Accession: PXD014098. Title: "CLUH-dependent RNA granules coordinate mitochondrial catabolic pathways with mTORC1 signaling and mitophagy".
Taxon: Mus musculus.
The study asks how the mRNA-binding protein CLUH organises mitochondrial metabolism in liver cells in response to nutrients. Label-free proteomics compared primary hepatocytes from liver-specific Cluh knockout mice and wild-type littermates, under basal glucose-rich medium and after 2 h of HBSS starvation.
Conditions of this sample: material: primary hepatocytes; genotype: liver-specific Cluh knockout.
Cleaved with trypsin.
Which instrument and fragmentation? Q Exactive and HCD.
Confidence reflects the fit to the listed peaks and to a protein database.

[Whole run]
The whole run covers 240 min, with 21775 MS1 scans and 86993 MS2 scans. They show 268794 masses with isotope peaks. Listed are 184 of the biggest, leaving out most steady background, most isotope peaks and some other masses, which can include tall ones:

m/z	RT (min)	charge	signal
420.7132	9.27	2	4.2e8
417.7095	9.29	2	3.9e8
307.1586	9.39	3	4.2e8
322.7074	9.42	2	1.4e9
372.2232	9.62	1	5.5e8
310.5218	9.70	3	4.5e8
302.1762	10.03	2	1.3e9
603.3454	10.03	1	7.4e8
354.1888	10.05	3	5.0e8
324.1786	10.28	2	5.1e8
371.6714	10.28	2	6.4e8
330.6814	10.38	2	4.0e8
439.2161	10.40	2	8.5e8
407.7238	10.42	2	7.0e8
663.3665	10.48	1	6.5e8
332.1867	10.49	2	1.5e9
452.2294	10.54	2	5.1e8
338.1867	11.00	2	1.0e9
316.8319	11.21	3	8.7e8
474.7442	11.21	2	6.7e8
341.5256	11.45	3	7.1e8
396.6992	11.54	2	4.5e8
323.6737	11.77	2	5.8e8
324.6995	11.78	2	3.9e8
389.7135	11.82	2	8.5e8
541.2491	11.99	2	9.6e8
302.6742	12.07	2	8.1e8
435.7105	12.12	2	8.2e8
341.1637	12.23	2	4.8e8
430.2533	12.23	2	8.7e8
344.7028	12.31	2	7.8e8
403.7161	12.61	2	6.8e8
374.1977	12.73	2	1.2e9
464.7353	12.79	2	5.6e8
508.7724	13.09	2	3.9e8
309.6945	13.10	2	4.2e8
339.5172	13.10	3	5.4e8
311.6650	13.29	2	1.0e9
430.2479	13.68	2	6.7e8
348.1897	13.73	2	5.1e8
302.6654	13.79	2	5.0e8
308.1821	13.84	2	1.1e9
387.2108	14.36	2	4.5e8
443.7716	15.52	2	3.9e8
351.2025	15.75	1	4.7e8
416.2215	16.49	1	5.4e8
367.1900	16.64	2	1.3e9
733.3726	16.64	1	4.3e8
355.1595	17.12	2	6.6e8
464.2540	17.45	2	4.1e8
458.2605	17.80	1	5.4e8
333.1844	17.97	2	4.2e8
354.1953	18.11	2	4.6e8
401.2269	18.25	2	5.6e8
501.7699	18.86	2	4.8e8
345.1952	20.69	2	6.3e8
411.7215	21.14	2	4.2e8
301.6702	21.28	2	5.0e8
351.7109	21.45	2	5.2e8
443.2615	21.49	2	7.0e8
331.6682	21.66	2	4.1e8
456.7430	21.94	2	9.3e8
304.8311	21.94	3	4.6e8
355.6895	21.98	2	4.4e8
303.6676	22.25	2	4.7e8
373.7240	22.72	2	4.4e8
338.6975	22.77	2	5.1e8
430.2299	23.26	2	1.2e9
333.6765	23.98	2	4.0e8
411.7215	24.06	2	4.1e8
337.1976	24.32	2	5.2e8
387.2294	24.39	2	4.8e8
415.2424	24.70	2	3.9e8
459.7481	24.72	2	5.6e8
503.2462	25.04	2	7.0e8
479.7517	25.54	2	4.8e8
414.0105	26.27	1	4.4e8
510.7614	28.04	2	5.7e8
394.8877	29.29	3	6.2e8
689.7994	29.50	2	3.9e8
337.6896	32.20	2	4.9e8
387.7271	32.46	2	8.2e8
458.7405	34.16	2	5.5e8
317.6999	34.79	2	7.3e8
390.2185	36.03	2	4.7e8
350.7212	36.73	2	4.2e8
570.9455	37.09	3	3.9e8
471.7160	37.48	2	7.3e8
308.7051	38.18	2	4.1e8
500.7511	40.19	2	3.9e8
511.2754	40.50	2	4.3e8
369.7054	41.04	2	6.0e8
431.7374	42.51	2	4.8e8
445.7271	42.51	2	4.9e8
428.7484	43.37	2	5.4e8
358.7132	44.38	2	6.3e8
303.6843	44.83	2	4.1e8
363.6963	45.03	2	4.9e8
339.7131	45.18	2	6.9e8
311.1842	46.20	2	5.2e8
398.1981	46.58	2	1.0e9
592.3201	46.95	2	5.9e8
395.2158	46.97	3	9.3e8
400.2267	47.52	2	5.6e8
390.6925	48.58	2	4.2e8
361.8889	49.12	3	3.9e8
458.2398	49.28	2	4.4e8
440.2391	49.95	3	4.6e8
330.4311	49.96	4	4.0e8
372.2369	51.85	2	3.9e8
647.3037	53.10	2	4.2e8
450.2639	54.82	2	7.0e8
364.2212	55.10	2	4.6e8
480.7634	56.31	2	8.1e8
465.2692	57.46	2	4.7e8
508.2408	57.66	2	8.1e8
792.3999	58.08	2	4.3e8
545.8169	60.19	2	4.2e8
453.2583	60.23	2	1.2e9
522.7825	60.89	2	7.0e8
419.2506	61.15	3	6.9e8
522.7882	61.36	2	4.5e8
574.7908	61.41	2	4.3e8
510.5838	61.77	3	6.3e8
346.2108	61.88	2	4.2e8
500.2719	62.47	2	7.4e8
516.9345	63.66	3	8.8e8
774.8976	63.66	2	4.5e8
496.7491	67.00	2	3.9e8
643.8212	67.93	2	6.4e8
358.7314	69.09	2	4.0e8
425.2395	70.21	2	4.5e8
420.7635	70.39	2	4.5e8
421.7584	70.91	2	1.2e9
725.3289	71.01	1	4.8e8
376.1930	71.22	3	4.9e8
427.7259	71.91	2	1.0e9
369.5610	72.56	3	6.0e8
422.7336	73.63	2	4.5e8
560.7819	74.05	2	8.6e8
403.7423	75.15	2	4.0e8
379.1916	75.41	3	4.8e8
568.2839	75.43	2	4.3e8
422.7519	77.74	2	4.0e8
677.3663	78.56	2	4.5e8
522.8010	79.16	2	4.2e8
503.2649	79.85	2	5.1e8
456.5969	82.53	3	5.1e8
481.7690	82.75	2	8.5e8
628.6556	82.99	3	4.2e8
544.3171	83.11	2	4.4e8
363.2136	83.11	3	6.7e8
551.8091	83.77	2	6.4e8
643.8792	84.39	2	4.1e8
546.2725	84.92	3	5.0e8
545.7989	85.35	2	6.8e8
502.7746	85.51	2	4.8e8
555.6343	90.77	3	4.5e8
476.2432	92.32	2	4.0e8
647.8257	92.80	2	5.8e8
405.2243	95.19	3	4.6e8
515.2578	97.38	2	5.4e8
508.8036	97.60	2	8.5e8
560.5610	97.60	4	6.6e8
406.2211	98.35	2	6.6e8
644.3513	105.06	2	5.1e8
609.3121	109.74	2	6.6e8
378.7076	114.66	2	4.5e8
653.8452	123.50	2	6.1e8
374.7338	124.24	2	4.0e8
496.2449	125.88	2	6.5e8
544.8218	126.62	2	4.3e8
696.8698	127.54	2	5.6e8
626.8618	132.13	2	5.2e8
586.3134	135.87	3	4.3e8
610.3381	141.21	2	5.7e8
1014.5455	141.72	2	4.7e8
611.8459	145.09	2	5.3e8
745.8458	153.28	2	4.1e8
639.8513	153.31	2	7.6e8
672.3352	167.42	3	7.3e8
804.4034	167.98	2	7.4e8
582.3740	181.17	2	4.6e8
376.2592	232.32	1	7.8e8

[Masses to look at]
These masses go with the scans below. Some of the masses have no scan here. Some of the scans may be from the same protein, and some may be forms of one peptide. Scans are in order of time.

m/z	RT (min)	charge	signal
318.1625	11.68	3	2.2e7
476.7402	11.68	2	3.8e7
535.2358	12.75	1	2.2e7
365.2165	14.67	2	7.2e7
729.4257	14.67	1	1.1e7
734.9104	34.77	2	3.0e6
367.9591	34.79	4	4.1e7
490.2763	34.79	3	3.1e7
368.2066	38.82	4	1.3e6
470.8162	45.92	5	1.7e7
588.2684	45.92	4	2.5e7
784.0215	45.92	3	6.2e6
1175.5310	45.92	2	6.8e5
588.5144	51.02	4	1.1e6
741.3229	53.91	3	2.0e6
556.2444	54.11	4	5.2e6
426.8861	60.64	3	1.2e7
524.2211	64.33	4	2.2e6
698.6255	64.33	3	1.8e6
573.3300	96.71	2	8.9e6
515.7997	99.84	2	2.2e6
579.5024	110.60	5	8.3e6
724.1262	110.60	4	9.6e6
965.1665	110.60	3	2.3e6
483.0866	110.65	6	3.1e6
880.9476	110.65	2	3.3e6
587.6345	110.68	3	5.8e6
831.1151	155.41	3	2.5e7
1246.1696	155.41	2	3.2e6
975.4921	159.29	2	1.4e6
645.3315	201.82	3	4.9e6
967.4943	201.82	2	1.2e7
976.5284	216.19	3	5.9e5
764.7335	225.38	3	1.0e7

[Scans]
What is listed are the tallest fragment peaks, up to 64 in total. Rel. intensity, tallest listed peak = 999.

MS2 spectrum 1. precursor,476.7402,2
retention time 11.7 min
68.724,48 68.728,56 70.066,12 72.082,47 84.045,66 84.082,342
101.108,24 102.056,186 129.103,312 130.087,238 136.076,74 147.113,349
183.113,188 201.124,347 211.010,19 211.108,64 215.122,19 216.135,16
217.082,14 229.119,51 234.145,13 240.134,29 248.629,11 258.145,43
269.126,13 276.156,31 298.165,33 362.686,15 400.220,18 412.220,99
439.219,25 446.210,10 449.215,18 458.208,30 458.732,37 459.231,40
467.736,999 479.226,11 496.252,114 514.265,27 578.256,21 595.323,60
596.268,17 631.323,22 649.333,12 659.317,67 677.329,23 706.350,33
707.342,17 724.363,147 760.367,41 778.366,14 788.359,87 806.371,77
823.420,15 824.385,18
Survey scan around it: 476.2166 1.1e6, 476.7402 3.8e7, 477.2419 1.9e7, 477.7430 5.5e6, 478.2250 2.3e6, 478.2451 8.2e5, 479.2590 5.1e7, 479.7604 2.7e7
What each peak is: 147.11 = y1; 276.16 = y2; 439.22 = y3; 595.32 = y4; 298.17 = y4++; 724.36 = y5; 362.69 = y5++; 412.22 = y6++; 229.12 = b2; 514.27 = b4; 677.33 = b5; 806.37 = b6; 129.10 = y1-H2O; 130.09 = y1-NH3; 258.15 = y2-H2O; 706.35 = y5-H2O; 707.34 = y5-NH3; 211.11 = b2-H2O; 496.25 = b4-H2O; 248.63 = b4-H2O++; 659.32 = b5-H2O; 788.36 = b6-H2O; 102.06 = a1; 201.12 = a2; 649.33 = a5; 467.74 = precursor-H2O++; 449.22 = int(ERY); 578.26 = int(ERYE); 72.08 = Imm-V; 84.05 = Imm-E-H2O; 84.08 = Imm-K-NH3; 101.11 = Imm-K; 136.08 = Imm-Y
Proposed peptides:
* EVERYEK [99%]

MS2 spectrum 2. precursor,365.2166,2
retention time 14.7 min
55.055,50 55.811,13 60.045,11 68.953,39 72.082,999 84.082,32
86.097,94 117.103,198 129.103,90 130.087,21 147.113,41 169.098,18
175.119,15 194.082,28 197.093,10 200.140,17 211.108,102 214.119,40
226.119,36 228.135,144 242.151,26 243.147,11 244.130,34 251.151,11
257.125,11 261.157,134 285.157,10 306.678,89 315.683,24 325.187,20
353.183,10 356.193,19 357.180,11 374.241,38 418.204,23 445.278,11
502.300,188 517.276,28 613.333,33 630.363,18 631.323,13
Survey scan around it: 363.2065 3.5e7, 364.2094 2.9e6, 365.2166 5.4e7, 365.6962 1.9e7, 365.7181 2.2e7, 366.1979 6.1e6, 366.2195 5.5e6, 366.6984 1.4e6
What each peak is: 147.11 = y1; 261.16 = y2; 374.24 = y3; 445.28 = y4; 502.30 = y5; 630.36 = y6; 315.68 = y6++; 228.14 = b2; 285.16 = b3; 356.19 = b4; 129.10 = y1-H2O; 130.09 = y1-NH3; 243.15 = y2-H2O; 244.13 = y2-NH3; 613.33 = y6-NH3; 211.11 = b2-NH3; 200.14 = a2; 242.15 = int(GAL); 257.13 = int(QGA); 72.08 = Imm-V; 84.08 = Imm-K-NH3; 86.10 = Imm-L/I
Proposed peptides:
* VQGALNK [99%]

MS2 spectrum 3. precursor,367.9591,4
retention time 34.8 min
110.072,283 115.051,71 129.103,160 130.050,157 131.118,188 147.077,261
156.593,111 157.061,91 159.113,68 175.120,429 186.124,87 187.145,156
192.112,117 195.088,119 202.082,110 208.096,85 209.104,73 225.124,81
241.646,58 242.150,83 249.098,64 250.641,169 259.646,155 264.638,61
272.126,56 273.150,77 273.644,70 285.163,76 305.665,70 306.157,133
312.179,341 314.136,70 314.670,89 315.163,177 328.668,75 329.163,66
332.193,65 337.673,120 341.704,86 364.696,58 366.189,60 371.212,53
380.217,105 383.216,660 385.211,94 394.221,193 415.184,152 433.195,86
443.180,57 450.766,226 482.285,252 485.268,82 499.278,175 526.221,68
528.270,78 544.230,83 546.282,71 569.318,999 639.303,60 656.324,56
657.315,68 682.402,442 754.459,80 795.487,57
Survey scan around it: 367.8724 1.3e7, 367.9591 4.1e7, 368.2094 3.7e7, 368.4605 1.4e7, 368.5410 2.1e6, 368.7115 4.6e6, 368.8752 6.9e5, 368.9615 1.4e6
What each peak is: 175.12 = y1; 312.18 = y2; 156.59 = y2++; 383.22 = y3; 192.11 = y3++; 482.29 = y4; 241.65 = y4++; 569.32 = y5; 285.16 = y5++; 682.40 = y6; 341.70 = y6++; 795.49 = y7; 242.15 = b2; 337.67 = b6++; 366.19 = y3-NH3; 225.12 = b2-NH3; 656.32 = b6-H2O; 657.32 = b6-NH3; 328.67 = b6-H2O++; 329.16 = b6-NH3++; 385.21 = b7-H2O++; 485.27 = b9-H2O++; 195.09 = int(HG); 209.10 = int(AH); 433.20 = int(HGHT); 110.07 = Imm-H
Proposed peptides:
* IQHGHTIISVAHR [99%]

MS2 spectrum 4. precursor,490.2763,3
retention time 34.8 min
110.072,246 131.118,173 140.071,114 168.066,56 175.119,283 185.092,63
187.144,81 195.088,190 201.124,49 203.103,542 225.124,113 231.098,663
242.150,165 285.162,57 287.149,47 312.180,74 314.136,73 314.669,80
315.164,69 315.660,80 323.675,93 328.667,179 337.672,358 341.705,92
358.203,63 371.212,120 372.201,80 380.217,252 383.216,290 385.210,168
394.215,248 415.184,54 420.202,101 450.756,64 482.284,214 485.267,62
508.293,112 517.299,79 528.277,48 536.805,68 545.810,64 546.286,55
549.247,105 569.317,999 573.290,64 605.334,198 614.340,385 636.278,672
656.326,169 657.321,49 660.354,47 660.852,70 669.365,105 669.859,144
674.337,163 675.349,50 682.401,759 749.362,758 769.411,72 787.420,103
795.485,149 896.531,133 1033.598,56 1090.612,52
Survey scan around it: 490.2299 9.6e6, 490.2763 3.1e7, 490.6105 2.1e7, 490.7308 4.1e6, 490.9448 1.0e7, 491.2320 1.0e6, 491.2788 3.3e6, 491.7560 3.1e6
Same neutral mass as scan 3, in a different charge state and at about the same time. Recurring here: scan 3's y2, y3, y4, y5, y5++, y6, y6++ and y7.
What each peak is: 175.12 = y1; 312.18 = y2; 383.22 = y3; 482.28 = y4; 569.32 = y5; 285.16 = y5++; 682.40 = y6; 341.71 = y6++; 795.49 = y7; 896.53 = y8; 1033.60 = y9; 517.30 = y9++; 1090.61 = y10; 545.81 = y10++; 614.34 = y11++; 242.15 = b2; 573.29 = b5; 287.15 = b5++; 674.34 = b6; 337.67 = b6++; 787.42 = b7; 394.22 = b7++; 450.76 = b8++; 508.29 = y9-H2O++; 536.81 = y10-H2O++; 605.33 = y11-H2O++; 669.37 = y12-H2O++; 669.86 = y12-NH3++; 225.12 = b2-NH3; 656.33 = b6-H2O; 328.67 = b6-H2O++; 769.41 = b7-H2O; 385.21 = b7-H2O++; 485.27 = b9-H2O++; 195.09 = int(HG); 201.12 = int(IS); 110.07 = Imm-H
Proposed peptides:
* IQHGHTIISVAHR [99%]
Probably co-isolated: TEISEMNR (2+), giving 231.10 = b2; 420.20 = y3; 549.25 = y4; 636.28 = y5; 749.36 = y6

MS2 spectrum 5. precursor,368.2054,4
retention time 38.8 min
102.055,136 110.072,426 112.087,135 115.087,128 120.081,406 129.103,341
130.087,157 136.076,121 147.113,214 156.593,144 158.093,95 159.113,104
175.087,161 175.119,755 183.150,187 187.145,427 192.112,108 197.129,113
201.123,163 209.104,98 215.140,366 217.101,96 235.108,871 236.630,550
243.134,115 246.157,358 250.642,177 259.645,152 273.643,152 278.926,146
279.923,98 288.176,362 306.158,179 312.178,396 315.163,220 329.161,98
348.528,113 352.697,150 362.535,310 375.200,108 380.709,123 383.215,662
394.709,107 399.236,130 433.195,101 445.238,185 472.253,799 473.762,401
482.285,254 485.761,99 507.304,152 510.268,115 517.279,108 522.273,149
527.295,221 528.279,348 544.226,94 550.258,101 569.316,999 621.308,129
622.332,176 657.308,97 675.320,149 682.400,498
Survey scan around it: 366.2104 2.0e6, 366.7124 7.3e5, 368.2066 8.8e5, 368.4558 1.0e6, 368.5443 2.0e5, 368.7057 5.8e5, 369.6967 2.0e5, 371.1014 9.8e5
Compared with scan 3, the neutral mass is about 0.99 Da heavier. The peaks in common include that scan's y1, y2, y2++, y3, y3++, y4, y5 and y6. Moved by the same mass: scan 3's b2 to 243.13.
What each peak is: 175.12 = y1; 312.18 = y2; 156.59 = y2++; 383.22 = y3; 192.11 = y3++; 482.29 = y4; 569.32 = y5; 682.40 = y6; 243.13 = b2; 675.32 = b6; 394.71 = b7++; 158.09 = y1-NH3; 657.31 = b6-H2O; 329.16 = b6-H2O++; 485.76 = b9-H2O++; 215.14 = a2; 433.20 = int(HGHT); 110.07 = Imm-H; 112.09 = Imm-R-NH3
Proposed peptides:
* IQ(+0.98)HGHTIISVAHR [95%]

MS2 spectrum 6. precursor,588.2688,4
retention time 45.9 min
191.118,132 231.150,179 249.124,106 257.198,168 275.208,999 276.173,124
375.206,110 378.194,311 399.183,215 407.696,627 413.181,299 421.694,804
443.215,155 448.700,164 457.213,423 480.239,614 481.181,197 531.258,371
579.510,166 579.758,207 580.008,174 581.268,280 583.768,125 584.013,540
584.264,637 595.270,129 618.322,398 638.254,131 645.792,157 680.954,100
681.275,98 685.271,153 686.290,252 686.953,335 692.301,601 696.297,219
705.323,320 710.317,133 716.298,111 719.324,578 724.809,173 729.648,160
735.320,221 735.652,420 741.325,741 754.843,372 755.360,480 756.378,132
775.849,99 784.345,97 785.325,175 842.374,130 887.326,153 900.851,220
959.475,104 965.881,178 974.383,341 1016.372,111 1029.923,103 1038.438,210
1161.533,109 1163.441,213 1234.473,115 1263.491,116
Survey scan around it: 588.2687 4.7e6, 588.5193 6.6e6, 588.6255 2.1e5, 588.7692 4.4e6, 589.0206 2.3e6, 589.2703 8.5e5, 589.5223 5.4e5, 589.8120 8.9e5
What each peak is: 275.21 = y2; 618.32 = y5; 378.19 = y6++; 959.48 = y8; 480.24 = y8++; 1161.53 = y10; 581.27 = y10++; 645.79 = y11++; 719.32 = y12++; 754.84 = y13++; 692.30 = y18+++; 741.33 = y19+++; 276.17 = b2; 705.32 = b6; 842.37 = b7; 421.69 = b7++; 457.21 = b8++; 595.27 = b10++; 696.30 = b12++; 724.81 = b13++; 1038.44 = b18++; 735.32 = b19+++; 257.20 = y2-H2O; 443.22 = y7-NH3++; 710.32 = y12-H2O++; 413.18 = b7-NH3++; 448.70 = b8-NH3++; 716.30 = b13-NH3++; 1029.92 = b18-NH3++; 583.77 = precursor-H2O++++; 584.01 = precursor-NH3++++; 481.18 = int(HNND); 584.26 = precursor-NH3++++ isotope; 735.65 = b19+++ isotope
Proposed peptides:
* KFGEENHAFESDGFHNNDKK [99%]

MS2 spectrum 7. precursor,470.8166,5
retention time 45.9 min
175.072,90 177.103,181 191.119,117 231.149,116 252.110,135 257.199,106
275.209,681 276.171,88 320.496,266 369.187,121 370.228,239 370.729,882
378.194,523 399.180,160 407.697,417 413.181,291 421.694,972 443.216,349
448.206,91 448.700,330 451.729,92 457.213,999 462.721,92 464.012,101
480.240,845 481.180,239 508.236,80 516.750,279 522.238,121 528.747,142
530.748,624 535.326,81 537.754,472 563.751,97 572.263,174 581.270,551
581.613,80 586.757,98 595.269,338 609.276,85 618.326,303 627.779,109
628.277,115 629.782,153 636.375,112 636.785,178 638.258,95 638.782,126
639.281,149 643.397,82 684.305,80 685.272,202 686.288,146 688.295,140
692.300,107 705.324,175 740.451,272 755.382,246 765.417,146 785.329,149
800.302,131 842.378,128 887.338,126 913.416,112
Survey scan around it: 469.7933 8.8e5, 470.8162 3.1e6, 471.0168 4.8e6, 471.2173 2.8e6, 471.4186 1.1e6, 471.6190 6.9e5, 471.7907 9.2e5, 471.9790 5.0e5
Same neutral mass as scan 6, at another charge and at about the same time. Shared peaks include scan 6's b8++, b10++, y2, y5, y6++, y8++, y10++ and y18+++.
What each peak is: 275.21 = y2; 618.33 = y5; 755.38 = y6; 378.19 = y6++; 451.73 = y7++; 480.24 = y8++; 320.50 = y8+++; 537.75 = y9++; 581.27 = y10++; 692.30 = y18+++; 276.17 = b2; 705.32 = b6; 842.38 = b7; 421.69 = b7++; 913.42 = b8; 457.21 = b8++; 530.75 = b9++; 595.27 = b10++; 638.78 = b11++; 257.20 = y2-H2O; 369.19 = y6-H2O++; 443.22 = y7-NH3++; 528.75 = y9-H2O++; 572.26 = y10-H2O++; 636.79 = y11-H2O++; 688.30 = b6-NH3; 413.18 = b7-NH3++; 448.21 = b8-H2O++; 448.70 = b8-NH3++; 522.24 = b9-NH3++; 586.76 = b10-NH3++; 629.78 = b11-H2O++; 252.11 = int(NH); 399.18 = int(FHN); 481.18 = int(HNND); 639.28 = b11++ isotope
Proposed peptides:
* KFGEENHAFESDGFHNNDKK [99%]

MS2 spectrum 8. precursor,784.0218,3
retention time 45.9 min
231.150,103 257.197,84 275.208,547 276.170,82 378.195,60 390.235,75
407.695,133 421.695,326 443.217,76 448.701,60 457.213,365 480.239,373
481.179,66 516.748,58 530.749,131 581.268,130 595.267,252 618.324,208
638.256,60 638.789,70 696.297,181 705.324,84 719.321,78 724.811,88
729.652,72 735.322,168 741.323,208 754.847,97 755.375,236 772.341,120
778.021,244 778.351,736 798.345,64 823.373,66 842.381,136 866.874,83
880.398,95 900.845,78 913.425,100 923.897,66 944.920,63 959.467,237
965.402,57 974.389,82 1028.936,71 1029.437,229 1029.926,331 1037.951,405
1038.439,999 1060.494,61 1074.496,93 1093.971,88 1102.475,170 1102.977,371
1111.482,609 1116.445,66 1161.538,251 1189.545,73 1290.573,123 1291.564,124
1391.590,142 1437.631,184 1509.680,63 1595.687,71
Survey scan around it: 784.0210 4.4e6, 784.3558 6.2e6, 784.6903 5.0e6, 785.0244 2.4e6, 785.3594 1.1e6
Same neutral mass as scan 6, in a different charge state and at about the same time. The peaks in common include that scan's y6++, y8, y8++, y10, y10++, y12++, y13++ and y19+++.
What each peak is: 275.21 = y2; 390.24 = y3; 618.32 = y5; 755.38 = y6; 378.20 = y6++; 959.47 = y8; 480.24 = y8++; 1074.50 = y9; 1161.54 = y10; 581.27 = y10++; 1290.57 = y11; 1437.63 = y12; 719.32 = y12++; 754.85 = y13++; 823.37 = y14++; 880.40 = y15++; 944.92 = y16++; 1037.95 = y18++; 1111.48 = y19++; 741.32 = y19+++; 276.17 = b2; 705.32 = b6; 842.38 = b7; 421.70 = b7++; 913.43 = b8; 457.21 = b8++; 1060.49 = b9; 530.75 = b9++; 1189.55 = b10; 595.27 = b10++; 638.79 = b11++; 1391.59 = b12; 696.30 = b12++; 724.81 = b13++; 1595.69 = b14; 798.35 = b14++; 866.87 = b15++; 923.90 = b16++; 1038.44 = b18++; 1102.48 = b19++; 257.20 = y2-H2O; 443.22 = y7-NH3++; 1028.94 = y18-H2O++; 1102.98 = y19-NH3++; 448.70 = b8-NH3++; 1029.44 = b18-H2O++; 1029.93 = b18-NH3++; 1093.97 = b19-NH3++; 778.02 = precursor-H2O+++; 778.35 = precursor-NH3+++; 481.18 = int(HNND)
Proposed peptides:
* KFGEENHAFESDGFHNNDKK [99%]

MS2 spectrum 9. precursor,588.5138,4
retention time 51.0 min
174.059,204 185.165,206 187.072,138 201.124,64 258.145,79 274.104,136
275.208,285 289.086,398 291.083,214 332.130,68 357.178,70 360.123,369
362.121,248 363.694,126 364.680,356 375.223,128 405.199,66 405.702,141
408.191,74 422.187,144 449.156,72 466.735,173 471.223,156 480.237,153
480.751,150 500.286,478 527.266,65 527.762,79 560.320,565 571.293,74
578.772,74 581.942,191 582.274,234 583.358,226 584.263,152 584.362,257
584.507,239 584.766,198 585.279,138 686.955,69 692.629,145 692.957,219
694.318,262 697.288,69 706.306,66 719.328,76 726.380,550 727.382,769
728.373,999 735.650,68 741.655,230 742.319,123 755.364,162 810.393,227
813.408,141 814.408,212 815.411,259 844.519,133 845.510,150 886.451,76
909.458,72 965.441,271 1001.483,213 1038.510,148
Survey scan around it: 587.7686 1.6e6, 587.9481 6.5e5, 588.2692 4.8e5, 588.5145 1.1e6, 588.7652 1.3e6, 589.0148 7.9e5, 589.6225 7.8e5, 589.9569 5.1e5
What each peak is: 275.21 = y2; 480.24 = y8++; 719.33 = y12++; 692.63 = y18+++; 741.66 = y19+++; 706.31 = b6; 422.19 = b7++; 692.96 = b18+++; 735.65 = b19+++; 584.26 = precursor-NH3++++
Proposed peptides:
* KFGEEN(+0.98)HAFESDGFHNNDKK [40%]

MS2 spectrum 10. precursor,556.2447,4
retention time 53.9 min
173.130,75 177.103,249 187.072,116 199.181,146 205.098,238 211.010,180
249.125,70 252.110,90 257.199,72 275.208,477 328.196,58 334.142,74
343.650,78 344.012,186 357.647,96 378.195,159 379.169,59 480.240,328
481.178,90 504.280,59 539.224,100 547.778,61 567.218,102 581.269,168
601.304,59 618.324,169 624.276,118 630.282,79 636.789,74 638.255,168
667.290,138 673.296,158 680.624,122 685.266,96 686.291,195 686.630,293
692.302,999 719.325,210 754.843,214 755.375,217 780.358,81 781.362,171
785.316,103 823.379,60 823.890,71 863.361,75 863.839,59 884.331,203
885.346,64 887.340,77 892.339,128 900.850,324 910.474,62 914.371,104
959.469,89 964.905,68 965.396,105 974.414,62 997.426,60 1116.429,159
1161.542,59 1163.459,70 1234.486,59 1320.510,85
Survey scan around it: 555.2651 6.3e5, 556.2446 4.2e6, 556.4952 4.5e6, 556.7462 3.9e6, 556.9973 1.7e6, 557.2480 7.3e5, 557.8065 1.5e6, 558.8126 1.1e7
Relative to scan 8, this peptide measures about 128.09 Da lighter. Recurring here: that scan's y6++, y8, y8++, y10, y10++, y12++, y13++ and y14++. Moved by the same mass, divided by the ion's charge: that scan's b7++ to 357.65 (b6++ here), b8 to 785.32 (b7 here).
What each peak is: 275.21 = y2; 504.28 = y4; 618.32 = y5; 755.38 = y6; 378.20 = y6++; 959.47 = y8; 480.24 = y8++; 1161.54 = y10; 581.27 = y10++; 719.33 = y12++; 754.84 = y13++; 823.38 = y14++; 630.28 = y16+++; 673.30 = y17+++; 692.30 = y18+++; 205.10 = b2; 334.14 = b3; 357.65 = b6++; 785.32 = b7; 1320.51 = b12; 257.20 = y2-H2O; 601.30 = y5-NH3; 636.79 = y11-H2O++; 914.37 = b8-H2O; 177.10 = a2; 187.07 = int(GE); 252.11 = int(NH); 481.18 = int(HNND)
Proposed peptides:
* FGEENHAFESDGFHNNDKK [99%]

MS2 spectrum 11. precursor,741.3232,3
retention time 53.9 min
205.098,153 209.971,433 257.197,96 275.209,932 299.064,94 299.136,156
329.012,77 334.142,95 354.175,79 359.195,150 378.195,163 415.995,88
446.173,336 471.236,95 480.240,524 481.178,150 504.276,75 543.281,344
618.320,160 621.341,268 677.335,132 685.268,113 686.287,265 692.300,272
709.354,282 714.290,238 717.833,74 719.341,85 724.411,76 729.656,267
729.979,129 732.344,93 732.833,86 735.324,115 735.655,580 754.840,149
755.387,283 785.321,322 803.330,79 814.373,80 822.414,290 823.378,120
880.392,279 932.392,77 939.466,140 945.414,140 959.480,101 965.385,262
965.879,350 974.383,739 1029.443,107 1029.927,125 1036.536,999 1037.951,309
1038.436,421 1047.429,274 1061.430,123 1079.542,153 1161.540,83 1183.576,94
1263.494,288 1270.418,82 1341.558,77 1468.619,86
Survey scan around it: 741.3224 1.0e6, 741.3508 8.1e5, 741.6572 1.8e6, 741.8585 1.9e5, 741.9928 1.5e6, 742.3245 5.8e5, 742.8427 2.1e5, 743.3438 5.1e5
Same neutral mass as scan 10, at another charge and at about the same time. Shared peaks include scan 10's y6, y6++, y8, y8++, y10, y13++, y14++ and y18+++.
What each peak is: 275.21 = y2; 504.28 = y4; 618.32 = y5; 755.39 = y6; 378.20 = y6++; 959.48 = y8; 480.24 = y8++; 1161.54 = y10; 754.84 = y13++; 823.38 = y14++; 880.39 = y15++; 1037.95 = y18++; 692.30 = y18+++; 205.10 = b2; 334.14 = b3; 714.29 = b6; 785.32 = b7; 932.39 = b8; 1061.43 = b9; 1263.49 = b11; 974.38 = b17++; 1038.44 = b18++; 257.20 = y2-H2O; 471.24 = y8-H2O++; 814.37 = y14-H2O++; 965.39 = b17-H2O++; 965.88 = b17-NH3++; 1029.44 = b18-H2O++; 1029.93 = b18-NH3++; 686.29 = a6; 735.32 = precursor-H2O+++; 735.66 = precursor-NH3+++; 481.18 = int(HNND)
Proposed peptides:
* FGEENHAFESDGFHNNDKK [99%]

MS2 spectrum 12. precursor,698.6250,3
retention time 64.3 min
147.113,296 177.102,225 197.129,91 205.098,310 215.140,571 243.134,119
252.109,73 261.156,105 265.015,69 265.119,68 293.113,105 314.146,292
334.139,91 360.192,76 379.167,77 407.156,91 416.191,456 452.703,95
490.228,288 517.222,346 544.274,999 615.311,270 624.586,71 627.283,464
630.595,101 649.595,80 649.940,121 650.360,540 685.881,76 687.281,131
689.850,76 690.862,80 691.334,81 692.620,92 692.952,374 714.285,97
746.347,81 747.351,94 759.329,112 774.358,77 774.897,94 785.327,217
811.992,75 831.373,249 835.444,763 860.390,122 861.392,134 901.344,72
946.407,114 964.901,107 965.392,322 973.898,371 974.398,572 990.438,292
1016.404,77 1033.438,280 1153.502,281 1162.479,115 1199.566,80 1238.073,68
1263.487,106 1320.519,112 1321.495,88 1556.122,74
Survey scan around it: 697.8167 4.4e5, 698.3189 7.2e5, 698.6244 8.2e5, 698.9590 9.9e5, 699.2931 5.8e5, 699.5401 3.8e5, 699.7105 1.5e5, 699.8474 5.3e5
Compared with scan 11, the neutral mass is about 128.09 Da lighter. Recurring here: that scan's b2, b3, b6, b7, b11 and b17++. Shifted by that mass, divided by the ion's charge: scan 11's y2 to 147.11 (y1 here), y5 to 490.23 (y4 here), y6 to 627.28 (y5 here), y6++ to 314.15 (y5++ here), y8 to 831.37 (y7 here).
What each peak is: 147.11 = y1; 490.23 = y4; 627.28 = y5; 314.15 = y5++; 774.36 = y6; 831.37 = y7; 416.19 = y7++; 946.41 = y8; 1033.44 = y9; 517.22 = y9++; 1162.48 = y10; 759.33 = y13++; 630.60 = y16+++; 973.90 = y17++; 205.10 = b2; 334.14 = b3; 714.29 = b6; 785.33 = b7; 1263.49 = b11; 1320.52 = b12; 974.40 = b17++; 379.17 = y6-NH3++; 1016.40 = y9-NH3; 964.90 = y17-H2O++; 965.39 = b17-H2O++; 177.10 = a2; 692.62 = precursor-H2O+++; 692.95 = precursor-NH3+++; 252.11 = int(NH); 407.16 = int(SDGF)
Proposed peptides:
* FGEENHAFESDGFHNNDK [99%]
Probably co-isolated: EIYENMAPGENK (2+), giving 243.13 = b2; 261.16 = y2; 544.27 = y5; 615.31 = y6; 746.35 = y7; 860.39 = y8

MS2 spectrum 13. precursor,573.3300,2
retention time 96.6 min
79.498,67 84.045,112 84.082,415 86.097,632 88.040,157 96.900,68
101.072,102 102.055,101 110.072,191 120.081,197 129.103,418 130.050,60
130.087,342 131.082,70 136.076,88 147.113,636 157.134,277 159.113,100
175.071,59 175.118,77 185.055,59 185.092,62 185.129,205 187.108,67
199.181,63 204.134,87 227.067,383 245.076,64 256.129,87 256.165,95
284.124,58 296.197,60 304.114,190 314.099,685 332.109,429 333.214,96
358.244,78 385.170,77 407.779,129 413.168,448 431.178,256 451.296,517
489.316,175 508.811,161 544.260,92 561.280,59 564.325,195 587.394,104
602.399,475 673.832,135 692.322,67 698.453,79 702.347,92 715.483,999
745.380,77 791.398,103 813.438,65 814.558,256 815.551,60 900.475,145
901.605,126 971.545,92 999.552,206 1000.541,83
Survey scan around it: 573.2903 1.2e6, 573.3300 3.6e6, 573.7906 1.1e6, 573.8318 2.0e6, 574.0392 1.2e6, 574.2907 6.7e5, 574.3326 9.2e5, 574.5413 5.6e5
What each peak is: 147.11 = y1; 333.21 = y3; 489.32 = y4; 602.40 = y5; 715.48 = y6; 358.24 = y6++; 814.56 = y7; 407.78 = y7++; 451.30 = y8++; 508.81 = y9++; 130.05 = b1; 245.08 = b2; 332.11 = b3; 431.18 = b4; 544.26 = b5; 813.44 = b7; 900.48 = b8; 999.55 = b9; 129.10 = y1-H2O; 130.09 = y1-NH3; 698.45 = y6-NH3; 227.07 = b2-H2O; 314.10 = b3-H2O; 413.17 = b4-H2O; 102.06 = a1; 304.11 = a3; 564.33 = precursor-H2O++; 159.11 = int(SV-CO); 187.11 = int(SV); 84.08 = Imm-K-NH3; 86.10 = Imm-L/I; 88.04 = Imm-D
Proposed peptides:
* (+42.01)-SDSVILRSVK [99%]

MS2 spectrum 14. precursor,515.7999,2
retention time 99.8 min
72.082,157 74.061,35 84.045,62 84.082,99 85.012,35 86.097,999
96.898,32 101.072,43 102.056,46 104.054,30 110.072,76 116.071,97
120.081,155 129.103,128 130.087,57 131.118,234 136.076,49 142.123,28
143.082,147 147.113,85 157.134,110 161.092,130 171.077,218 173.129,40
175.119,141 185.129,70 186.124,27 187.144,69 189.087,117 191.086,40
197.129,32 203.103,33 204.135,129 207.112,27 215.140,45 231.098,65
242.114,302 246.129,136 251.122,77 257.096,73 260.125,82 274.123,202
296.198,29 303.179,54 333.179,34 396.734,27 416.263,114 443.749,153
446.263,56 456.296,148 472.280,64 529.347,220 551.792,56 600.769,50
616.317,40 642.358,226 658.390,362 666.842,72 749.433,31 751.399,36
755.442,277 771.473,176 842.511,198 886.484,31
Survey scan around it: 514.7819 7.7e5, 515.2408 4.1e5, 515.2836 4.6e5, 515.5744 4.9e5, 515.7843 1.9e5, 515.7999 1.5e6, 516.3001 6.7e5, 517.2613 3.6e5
What each peak is: 175.12 = y1; 303.18 = y2; 416.26 = y3; 529.35 = y4; 658.39 = y5; 771.47 = y6; 842.51 = y7; 472.28 = y8++; 189.09 = b2; 260.13 = b3; 171.08 = b2-H2O; 242.11 = b3-H2O; 161.09 = a2; 157.13 = int(AL-CO); 185.13 = int(AL); 74.06 = Imm-T; 84.05 = Imm-Q-NH3; 86.10 = Imm-L/I; 101.07 = Imm-Q
Proposed peptides:
* STALQ(+0.98)LIQR [99%]

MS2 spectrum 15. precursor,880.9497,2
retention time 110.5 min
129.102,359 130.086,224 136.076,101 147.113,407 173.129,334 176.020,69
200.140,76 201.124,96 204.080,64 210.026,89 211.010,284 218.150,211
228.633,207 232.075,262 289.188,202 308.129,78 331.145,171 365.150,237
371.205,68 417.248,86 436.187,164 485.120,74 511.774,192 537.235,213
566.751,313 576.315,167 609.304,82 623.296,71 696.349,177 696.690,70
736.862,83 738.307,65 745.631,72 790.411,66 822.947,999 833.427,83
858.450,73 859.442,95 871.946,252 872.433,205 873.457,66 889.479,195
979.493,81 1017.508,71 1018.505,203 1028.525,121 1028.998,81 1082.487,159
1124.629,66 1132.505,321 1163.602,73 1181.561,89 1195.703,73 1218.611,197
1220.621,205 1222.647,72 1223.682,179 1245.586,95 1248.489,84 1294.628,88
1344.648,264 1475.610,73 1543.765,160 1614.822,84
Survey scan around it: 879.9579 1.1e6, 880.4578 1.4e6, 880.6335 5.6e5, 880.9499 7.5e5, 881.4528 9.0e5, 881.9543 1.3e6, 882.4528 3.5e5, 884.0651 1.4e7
What each peak is: 147.11 = y1; 218.15 = y2; 289.19 = y3; 417.25 = y4; 873.46 = y8; 1132.51 = b10; 566.75 = b10++; 1245.59 = b11; 623.30 = b11++; 1344.65 = b12; 736.86 = b13++; 1543.77 = b14; 129.10 = y1-H2O; 130.09 = y1-NH3; 200.14 = y2-H2O; 201.12 = y2-NH3; 871.95 = precursor-H2O++; 872.43 = precursor-NH3++
Proposed peptides:
* LGREEATMEDIVQAAK [90%]

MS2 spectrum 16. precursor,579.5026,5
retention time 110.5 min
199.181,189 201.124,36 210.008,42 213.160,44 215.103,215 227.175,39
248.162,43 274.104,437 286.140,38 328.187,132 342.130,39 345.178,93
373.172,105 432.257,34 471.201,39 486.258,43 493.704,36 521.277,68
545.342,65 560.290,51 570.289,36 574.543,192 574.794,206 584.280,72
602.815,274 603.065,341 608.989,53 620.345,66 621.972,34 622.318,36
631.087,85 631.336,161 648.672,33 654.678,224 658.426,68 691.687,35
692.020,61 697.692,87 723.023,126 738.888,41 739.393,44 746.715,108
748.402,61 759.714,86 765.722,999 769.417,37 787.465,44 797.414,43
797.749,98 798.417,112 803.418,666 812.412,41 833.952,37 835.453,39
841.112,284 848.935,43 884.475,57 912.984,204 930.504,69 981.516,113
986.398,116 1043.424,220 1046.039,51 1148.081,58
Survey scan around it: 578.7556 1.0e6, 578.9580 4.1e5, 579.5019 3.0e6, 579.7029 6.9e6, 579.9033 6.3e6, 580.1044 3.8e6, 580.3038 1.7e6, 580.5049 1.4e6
What each peak is: 432.26 = y3; 545.34 = y4; 658.43 = y5; 787.47 = y6; 833.95 = y14++; 884.48 = y15++; 912.98 = y16++; 608.99 = y16+++; 981.52 = y17++; 654.68 = y17+++; 1046.04 = y18++; 697.69 = y18+++; 746.72 = y19+++; 1148.08 = y20++; 765.72 = y20+++; 841.11 = y22+++; 274.10 = b3; 373.17 = b4; 486.26 = b5; 345.18 = a4; 199.18 = int(II-CO); 213.16 = int(VI); 215.10 = int(DV); 227.18 = int(II); 286.14 = int(ADV); 328.19 = int(DVI); 471.20 = int(GFEH)
Proposed peptides:
* SADVIIGFEHGTAVERGTHEELLERK [99%]

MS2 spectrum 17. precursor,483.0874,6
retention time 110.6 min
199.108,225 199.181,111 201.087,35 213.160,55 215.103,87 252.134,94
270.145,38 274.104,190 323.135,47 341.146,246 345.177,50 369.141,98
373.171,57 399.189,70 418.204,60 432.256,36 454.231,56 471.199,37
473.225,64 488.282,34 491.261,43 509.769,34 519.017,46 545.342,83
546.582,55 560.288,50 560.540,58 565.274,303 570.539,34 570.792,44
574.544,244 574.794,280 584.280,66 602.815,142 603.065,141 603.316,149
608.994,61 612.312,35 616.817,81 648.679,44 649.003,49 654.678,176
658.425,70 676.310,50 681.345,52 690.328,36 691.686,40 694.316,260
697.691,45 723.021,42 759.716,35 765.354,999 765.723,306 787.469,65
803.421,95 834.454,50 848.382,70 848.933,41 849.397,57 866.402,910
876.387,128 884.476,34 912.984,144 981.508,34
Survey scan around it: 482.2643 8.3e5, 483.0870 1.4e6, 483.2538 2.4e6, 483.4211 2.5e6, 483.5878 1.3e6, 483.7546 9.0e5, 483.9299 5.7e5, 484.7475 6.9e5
Same neutral mass as scan 16, at another charge and at about the same time. Shared peaks include that scan's y6, y15++, y16++, y16+++, y17++, y17+++, y18+++ and y20+++.
What each peak is: 432.26 = y3; 545.34 = y4; 658.43 = y5; 787.47 = y6; 884.48 = y15++; 912.98 = y16++; 608.99 = y16+++; 981.51 = y17++; 654.68 = y17+++; 697.69 = y18+++; 765.72 = y20+++; 274.10 = b3; 373.17 = b4; 803.42 = b8; 345.18 = a4
Proposed peptides:
* SADVIIGFEHGTAVERGTHEELLERK [90%]

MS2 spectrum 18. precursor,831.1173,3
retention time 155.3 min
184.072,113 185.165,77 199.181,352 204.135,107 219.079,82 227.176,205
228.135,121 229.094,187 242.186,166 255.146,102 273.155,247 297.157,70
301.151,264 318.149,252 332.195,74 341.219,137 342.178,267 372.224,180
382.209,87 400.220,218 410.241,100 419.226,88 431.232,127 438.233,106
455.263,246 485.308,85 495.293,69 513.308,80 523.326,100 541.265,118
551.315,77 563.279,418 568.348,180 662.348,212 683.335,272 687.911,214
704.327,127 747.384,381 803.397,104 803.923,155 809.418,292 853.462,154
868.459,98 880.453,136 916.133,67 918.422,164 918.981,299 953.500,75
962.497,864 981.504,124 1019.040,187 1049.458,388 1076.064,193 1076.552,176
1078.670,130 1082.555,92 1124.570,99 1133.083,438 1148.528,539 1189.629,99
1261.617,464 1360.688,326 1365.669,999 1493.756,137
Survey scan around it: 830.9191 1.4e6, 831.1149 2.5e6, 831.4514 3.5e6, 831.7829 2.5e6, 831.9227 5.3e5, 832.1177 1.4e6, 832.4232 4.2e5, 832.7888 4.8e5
What each peak is: 204.14 = y2; 332.20 = y4; 419.23 = y5; 563.28 = y7; 662.35 = y8; 809.42 = y9; 880.45 = y10; 981.50 = y11; 1082.56 = y12; 1365.67 = y15; 683.34 = y15++; 1493.76 = y16; 747.38 = y16++; 803.92 = y17++; 853.46 = y18++; 918.98 = y19++; 962.50 = y20++; 1019.04 = y21++; 1076.06 = y22++; 1133.08 = y23++; 1189.63 = y24++; 227.18 = b2; 341.22 = b3; 455.26 = b4; 568.35 = b5; 953.50 = y20-H2O++; 1124.57 = y23-NH3++; 438.23 = b4-NH3; 551.32 = b5-NH3; 868.46 = b8-NH3; 199.18 = a2; 219.08 = int(SM); 228.14 = int(LN); 229.09 = int(NN); 242.19 = int(IK); 318.15 = int(SMV); 342.18 = int(LNN); 431.23 = int(LSMV)
Proposed peptides:
* ILNNLSMVIKPGETTAFVGSSGAGK [99%]
Probably co-isolated: GSGVVIVMDVYSYSGK (2+), giving 301.15 = b4; 400.22 = b5; 541.27 = y5; 704.33 = y6; 803.40 = y7; 918.42 = y8; 1049.46 = y9; 1148.53 = y10; 1261.62 = y11; 1360.69 = y12

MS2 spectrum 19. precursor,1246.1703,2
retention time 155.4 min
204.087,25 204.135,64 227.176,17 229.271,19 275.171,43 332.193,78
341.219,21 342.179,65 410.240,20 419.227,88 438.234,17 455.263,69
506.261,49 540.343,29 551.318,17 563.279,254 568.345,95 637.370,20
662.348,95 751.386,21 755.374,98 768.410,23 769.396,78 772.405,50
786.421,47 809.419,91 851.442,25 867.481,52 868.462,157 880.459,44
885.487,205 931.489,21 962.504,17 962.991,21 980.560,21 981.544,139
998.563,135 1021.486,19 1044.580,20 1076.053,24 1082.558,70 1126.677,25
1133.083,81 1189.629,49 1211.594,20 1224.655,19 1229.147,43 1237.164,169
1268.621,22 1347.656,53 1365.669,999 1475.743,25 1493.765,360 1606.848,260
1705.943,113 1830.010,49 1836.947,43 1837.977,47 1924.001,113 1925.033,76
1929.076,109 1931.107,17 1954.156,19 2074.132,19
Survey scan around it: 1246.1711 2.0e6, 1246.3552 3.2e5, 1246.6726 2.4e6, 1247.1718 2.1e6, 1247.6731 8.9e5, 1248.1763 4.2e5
The same neutral mass as scan 18, in a different charge state and at about the same time. The peaks in common include that scan's y10, y12, y15, y16, y20++, y22++, y23++ and y24++.
What each peak is: 204.14 = y2; 275.17 = y3; 332.19 = y4; 419.23 = y5; 506.26 = y6; 563.28 = y7; 662.35 = y8; 809.42 = y9; 880.46 = y10; 1082.56 = y12; 1211.59 = y13; 1268.62 = y14; 1365.67 = y15; 1493.77 = y16; 1606.85 = y17; 1705.94 = y18; 1836.95 = y19; 1924.00 = y20; 962.50 = y20++; 1076.05 = y22++; 1133.08 = y23++; 1189.63 = y24++; 227.18 = b2; 341.22 = b3; 455.26 = b4; 568.35 = b5; 786.42 = b7; 885.49 = b8; 998.56 = b9; 1126.68 = b10; 1830.01 = b17; 1929.08 = b18; 1347.66 = y15-H2O; 1475.74 = y16-H2O; 438.23 = b4-NH3; 551.32 = b5-NH3; 637.37 = b6-H2O; 768.41 = b7-H2O; 769.40 = b7-NH3; 867.48 = b8-H2O; 868.46 = b8-NH3; 980.56 = b9-H2O; 981.54 = b9-NH3; 1237.16 = precursor-H2O++; 342.18 = int(LNN)
Proposed peptides:
* ILNNLSMVIKPGETTAFVGSSGAGK [99%]

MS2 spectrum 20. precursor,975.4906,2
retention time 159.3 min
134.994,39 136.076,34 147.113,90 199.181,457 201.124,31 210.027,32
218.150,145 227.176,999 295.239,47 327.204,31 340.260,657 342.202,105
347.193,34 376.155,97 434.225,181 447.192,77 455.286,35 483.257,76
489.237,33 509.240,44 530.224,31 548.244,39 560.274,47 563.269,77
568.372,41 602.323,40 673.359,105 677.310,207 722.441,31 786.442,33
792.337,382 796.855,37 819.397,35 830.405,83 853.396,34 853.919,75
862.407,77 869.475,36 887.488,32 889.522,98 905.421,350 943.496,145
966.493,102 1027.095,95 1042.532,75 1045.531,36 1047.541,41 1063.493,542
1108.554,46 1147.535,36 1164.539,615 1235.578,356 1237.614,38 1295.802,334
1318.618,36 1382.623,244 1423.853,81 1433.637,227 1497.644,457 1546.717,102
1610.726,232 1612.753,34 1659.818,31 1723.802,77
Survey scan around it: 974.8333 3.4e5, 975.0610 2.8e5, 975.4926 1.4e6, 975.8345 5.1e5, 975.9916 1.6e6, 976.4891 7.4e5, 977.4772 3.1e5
What each peak is: 147.11 = y1; 218.15 = y2; 347.19 = y3; 434.23 = y4; 563.27 = y5; 677.31 = y6; 792.34 = y7; 905.42 = y8; 1063.49 = y10; 1164.54 = y11; 1235.58 = y12; 1382.62 = y13; 1497.64 = y14; 1610.73 = y15; 1723.80 = y16; 862.41 = y16++; 227.18 = b2; 340.26 = b3; 568.37 = b5; 786.44 = b7; 887.49 = b8; 201.12 = y2-NH3; 1318.62 = y13-CH4SO; 1433.64 = y14-CH4SO; 1546.72 = y15-CH4SO; 796.86 = y15-H2O++; 1659.82 = y16-CH4SO; 830.41 = y16-CH4SO++; 853.40 = y16-H2O++; 722.44 = b7-CH4SO; 869.48 = b8-H2O; 199.18 = a2; 943.50 = precursor-CH4SO++; 966.49 = precursor-H2O++; 342.20 = int(LLD); 376.16 = int(LDM(+15.99)); 447.19 = int(LDM(+15.99)A); 455.29 = int(LLLD); 489.24 = int(LLDM(+15.99))
Proposed peptides:
* ILLLDM(+15.99)ATSALDNESEAK [99%]

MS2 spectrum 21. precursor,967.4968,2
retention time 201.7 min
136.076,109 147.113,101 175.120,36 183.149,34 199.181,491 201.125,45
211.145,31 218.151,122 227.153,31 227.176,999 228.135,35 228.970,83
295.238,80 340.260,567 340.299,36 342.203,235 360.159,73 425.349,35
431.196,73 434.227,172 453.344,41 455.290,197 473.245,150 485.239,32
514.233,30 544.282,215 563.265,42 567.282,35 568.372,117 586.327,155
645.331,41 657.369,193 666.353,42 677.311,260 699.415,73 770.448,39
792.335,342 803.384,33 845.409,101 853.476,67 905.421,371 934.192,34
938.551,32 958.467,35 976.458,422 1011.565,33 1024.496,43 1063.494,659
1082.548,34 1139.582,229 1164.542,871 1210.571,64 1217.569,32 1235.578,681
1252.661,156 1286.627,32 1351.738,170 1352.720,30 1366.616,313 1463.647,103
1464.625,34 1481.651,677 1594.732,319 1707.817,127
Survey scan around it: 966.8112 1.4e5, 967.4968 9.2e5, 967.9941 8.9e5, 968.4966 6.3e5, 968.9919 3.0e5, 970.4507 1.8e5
Relative to scan 20, this peptide measures about 15.99 Da lighter. The peaks in common include that scan's y4, y5, y6, y7, y8, y10, y11 and y12. Shifted by that mass: that scan's b7 to 770.45, y13 to 1366.62, y14 to 1481.65, y15 to 1594.73, y16 to 1707.82.
What each peak is: 147.11 = y1; 218.15 = y2; 434.23 = y4; 563.27 = y5; 677.31 = y6; 792.34 = y7; 905.42 = y8; 976.46 = y9; 1063.49 = y10; 1164.54 = y11; 1235.58 = y12; 1366.62 = y13; 1481.65 = y14; 1594.73 = y15; 1707.82 = y16; 227.18 = b2; 340.26 = b3; 453.34 = b4; 568.37 = b5; 699.42 = b6; 770.45 = b7; 201.13 = y2-NH3; 1217.57 = y12-H2O; 1463.65 = y14-H2O; 1464.63 = y14-NH3; 845.41 = y16-H2O++; 1011.57 = b10-H2O; 199.18 = a2; 425.35 = a4; 342.20 = int(LLD); 360.16 = int(LDM); 431.20 = int(LDMA); 455.29 = int(LLLD); 473.25 = int(LLDM)
Proposed peptides:
* ILLLDMATSALDNESEAK [99%]
Probably co-isolated: LNAGEVVIGDGGFVFALEK (2+), giving 228.14 = b2; 485.24 = b5; 853.48 = b9; 1082.55 = b12; 1139.58 = y11; 1252.66 = y12

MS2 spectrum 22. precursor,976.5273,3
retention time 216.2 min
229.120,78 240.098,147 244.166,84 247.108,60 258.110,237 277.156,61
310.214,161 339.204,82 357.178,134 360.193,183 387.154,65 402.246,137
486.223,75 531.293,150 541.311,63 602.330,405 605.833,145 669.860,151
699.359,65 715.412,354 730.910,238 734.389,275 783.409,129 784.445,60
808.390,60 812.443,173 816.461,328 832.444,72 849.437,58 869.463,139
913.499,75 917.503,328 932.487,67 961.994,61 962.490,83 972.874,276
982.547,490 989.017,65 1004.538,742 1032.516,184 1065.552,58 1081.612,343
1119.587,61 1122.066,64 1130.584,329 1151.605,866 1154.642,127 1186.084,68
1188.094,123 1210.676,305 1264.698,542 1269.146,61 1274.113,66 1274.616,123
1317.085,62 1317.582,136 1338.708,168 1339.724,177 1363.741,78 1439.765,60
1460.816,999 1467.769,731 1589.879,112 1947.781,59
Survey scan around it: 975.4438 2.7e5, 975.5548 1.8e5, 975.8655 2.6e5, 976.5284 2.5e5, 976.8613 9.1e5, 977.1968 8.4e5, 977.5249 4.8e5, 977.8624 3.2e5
What each peak is: 402.25 = y3; 531.29 = y4; 602.33 = y5; 715.41 = y6; 816.46 = y7; 917.50 = y8; 1004.54 = y9; 1151.61 = y10; 1264.70 = y11; 1363.74 = y12; 1460.82 = y13; 730.91 = y13++; 1589.88 = y14; 699.36 = b5; 812.44 = b6; 869.46 = b7; 982.55 = b8; 1081.61 = b9; 541.31 = b9++; 1210.68 = b10; 605.83 = b10++; 1338.71 = b11; 669.86 = b11++; 1467.77 = b12; 734.39 = b12++; 832.44 = b14++; 784.45 = a6; 1439.77 = a12; 229.12 = int(VE); 240.10 = int(EQ-H2O); 258.11 = int(EQ); 310.21 = int(PVL); 357.18 = int(DQI); 387.15 = int(EQE); 486.22 = int(VEQE)
Proposed peptides:
* WLRDQIGIVEQEPVLFSTTIAENIR [99%]

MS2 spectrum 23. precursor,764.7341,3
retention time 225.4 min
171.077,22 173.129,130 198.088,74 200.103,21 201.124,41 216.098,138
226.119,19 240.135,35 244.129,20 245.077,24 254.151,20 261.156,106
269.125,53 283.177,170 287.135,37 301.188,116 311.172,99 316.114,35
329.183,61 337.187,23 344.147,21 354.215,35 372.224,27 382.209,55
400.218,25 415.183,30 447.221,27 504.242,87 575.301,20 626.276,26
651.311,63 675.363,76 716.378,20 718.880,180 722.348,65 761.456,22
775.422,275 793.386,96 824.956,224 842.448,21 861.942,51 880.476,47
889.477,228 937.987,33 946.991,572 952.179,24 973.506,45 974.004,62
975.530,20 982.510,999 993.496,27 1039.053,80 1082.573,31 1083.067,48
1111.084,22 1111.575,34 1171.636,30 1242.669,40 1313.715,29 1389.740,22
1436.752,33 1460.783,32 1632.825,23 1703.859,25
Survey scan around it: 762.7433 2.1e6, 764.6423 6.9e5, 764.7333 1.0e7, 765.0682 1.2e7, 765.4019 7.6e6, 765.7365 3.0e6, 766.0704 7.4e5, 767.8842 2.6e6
What each peak is: 261.16 = y2; 447.22 = y4; 504.24 = y5; 651.31 = y6; 722.35 = y7; 793.39 = y8; 993.50 = y10; 575.30 = y11++; 675.36 = y13++; 1436.75 = y14; 718.88 = y14++; 775.42 = y15++; 824.96 = y16++; 889.48 = y17++; 946.99 = y18++; 982.51 = y19++; 1039.05 = y20++; 1082.57 = y21++; 1111.08 = y22++; 216.10 = b3; 329.18 = b4; 400.22 = b5; 244.13 = y2-NH3; 880.48 = y17-H2O++; 937.99 = y18-H2O++; 973.51 = y19-H2O++; 974.00 = y19-NH3++; 198.09 = b3-H2O; 311.17 = b4-H2O; 382.21 = b5-H2O; 626.28 = b7-H2O; 301.19 = a4; 372.22 = a5; 173.13 = int(SI-CO); 201.12 = int(SI); 245.08 = int(DE); 316.11 = int(ADE); 344.15 = int(DEV); 415.18 = int(ADEV); 1083.07 = y21++ isotope
Proposed peptides:
* AGSIADEVLSSIRTVAAFGGENK [99%]

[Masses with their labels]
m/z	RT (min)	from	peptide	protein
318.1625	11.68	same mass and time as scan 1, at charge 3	EVERYEK	Abcb11
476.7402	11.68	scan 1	EVERYEK	Abcb11
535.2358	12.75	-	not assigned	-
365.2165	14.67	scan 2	VQGALNK	Abcb11
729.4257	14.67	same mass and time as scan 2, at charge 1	VQGALNK	Abcb11
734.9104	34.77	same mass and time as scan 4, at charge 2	IQHGHTIISVAHR	Abcb11
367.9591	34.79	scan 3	IQHGHTIISVAHR	Abcb11
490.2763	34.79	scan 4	IQHGHTIISVAHR	Abcb11
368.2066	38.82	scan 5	IQ(+0.98)HGHTIISVAHR	Abcb11
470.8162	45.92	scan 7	KFGEENHAFESDGFHNNDKK	Abcb11
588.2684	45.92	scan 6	KFGEENHAFESDGFHNNDKK	Abcb11
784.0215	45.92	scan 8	KFGEENHAFESDGFHNNDKK	Abcb11
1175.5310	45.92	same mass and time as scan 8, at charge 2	KFGEENHAFESDGFHNNDKK	Abcb11
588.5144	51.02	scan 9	KFGEEN(+0.98)HAFESDGFHNNDKK (only a guess)	Abcb11, if the peptide is right
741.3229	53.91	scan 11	FGEENHAFESDGFHNNDKK	Abcb11
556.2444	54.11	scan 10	FGEENHAFESDGFHNNDKK	Abcb11
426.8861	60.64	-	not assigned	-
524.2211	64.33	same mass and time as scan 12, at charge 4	FGEENHAFESDGFHNNDK	Abcb11
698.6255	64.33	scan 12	FGEENHAFESDGFHNNDK	Abcb11
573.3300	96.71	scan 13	(+42.01)-SDSVILRSVK	Abcb11
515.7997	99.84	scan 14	STALQ(+0.98)LIQR	Abcb11
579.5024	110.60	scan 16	SADVIIGFEHGTAVERGTHEELLERK	Abcb11
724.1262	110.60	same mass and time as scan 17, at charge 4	SADVIIGFEHGTAVERGTHEELLERK	Abcb11
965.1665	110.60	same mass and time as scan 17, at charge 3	SADVIIGFEHGTAVERGTHEELLERK	Abcb11
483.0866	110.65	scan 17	SADVIIGFEHGTAVERGTHEELLERK	Abcb11
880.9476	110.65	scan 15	LGREEATMEDIVQAAK	Abcb11
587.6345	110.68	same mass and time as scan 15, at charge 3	LGREEATMEDIVQAAK	Abcb11
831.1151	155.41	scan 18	ILNNLSMVIKPGETTAFVGSSGAGK	Abcb11
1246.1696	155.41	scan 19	ILNNLSMVIKPGETTAFVGSSGAGK	Abcb11
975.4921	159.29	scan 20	ILLLDM(+15.99)ATSALDNESEAK	Abcb11
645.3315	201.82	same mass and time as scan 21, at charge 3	ILLLDMATSALDNESEAK	Abcb11
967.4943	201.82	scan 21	ILLLDMATSALDNESEAK	Abcb11
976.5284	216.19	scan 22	WLRDQIGIVEQEPVLFSTTIAENIR	Abcb11
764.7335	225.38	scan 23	AGSIADEVLSSIRTVAAFGGENK	Abcb11

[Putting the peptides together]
- Scans 1, 2, 3, 4, 5, 6, 7, 8, 10, 11, 12, 13, 14, 15, 16, 17, 18, 19, 20, 21, 22 and 23: 14 peptides of Bile salt export pump (Abcb11, Q9QY30). These scans cover residues 2-31, 277-306, 437-470, 493-533, 579-616 and 622-647 of its 1321 residues. Scan 9 may belong here too.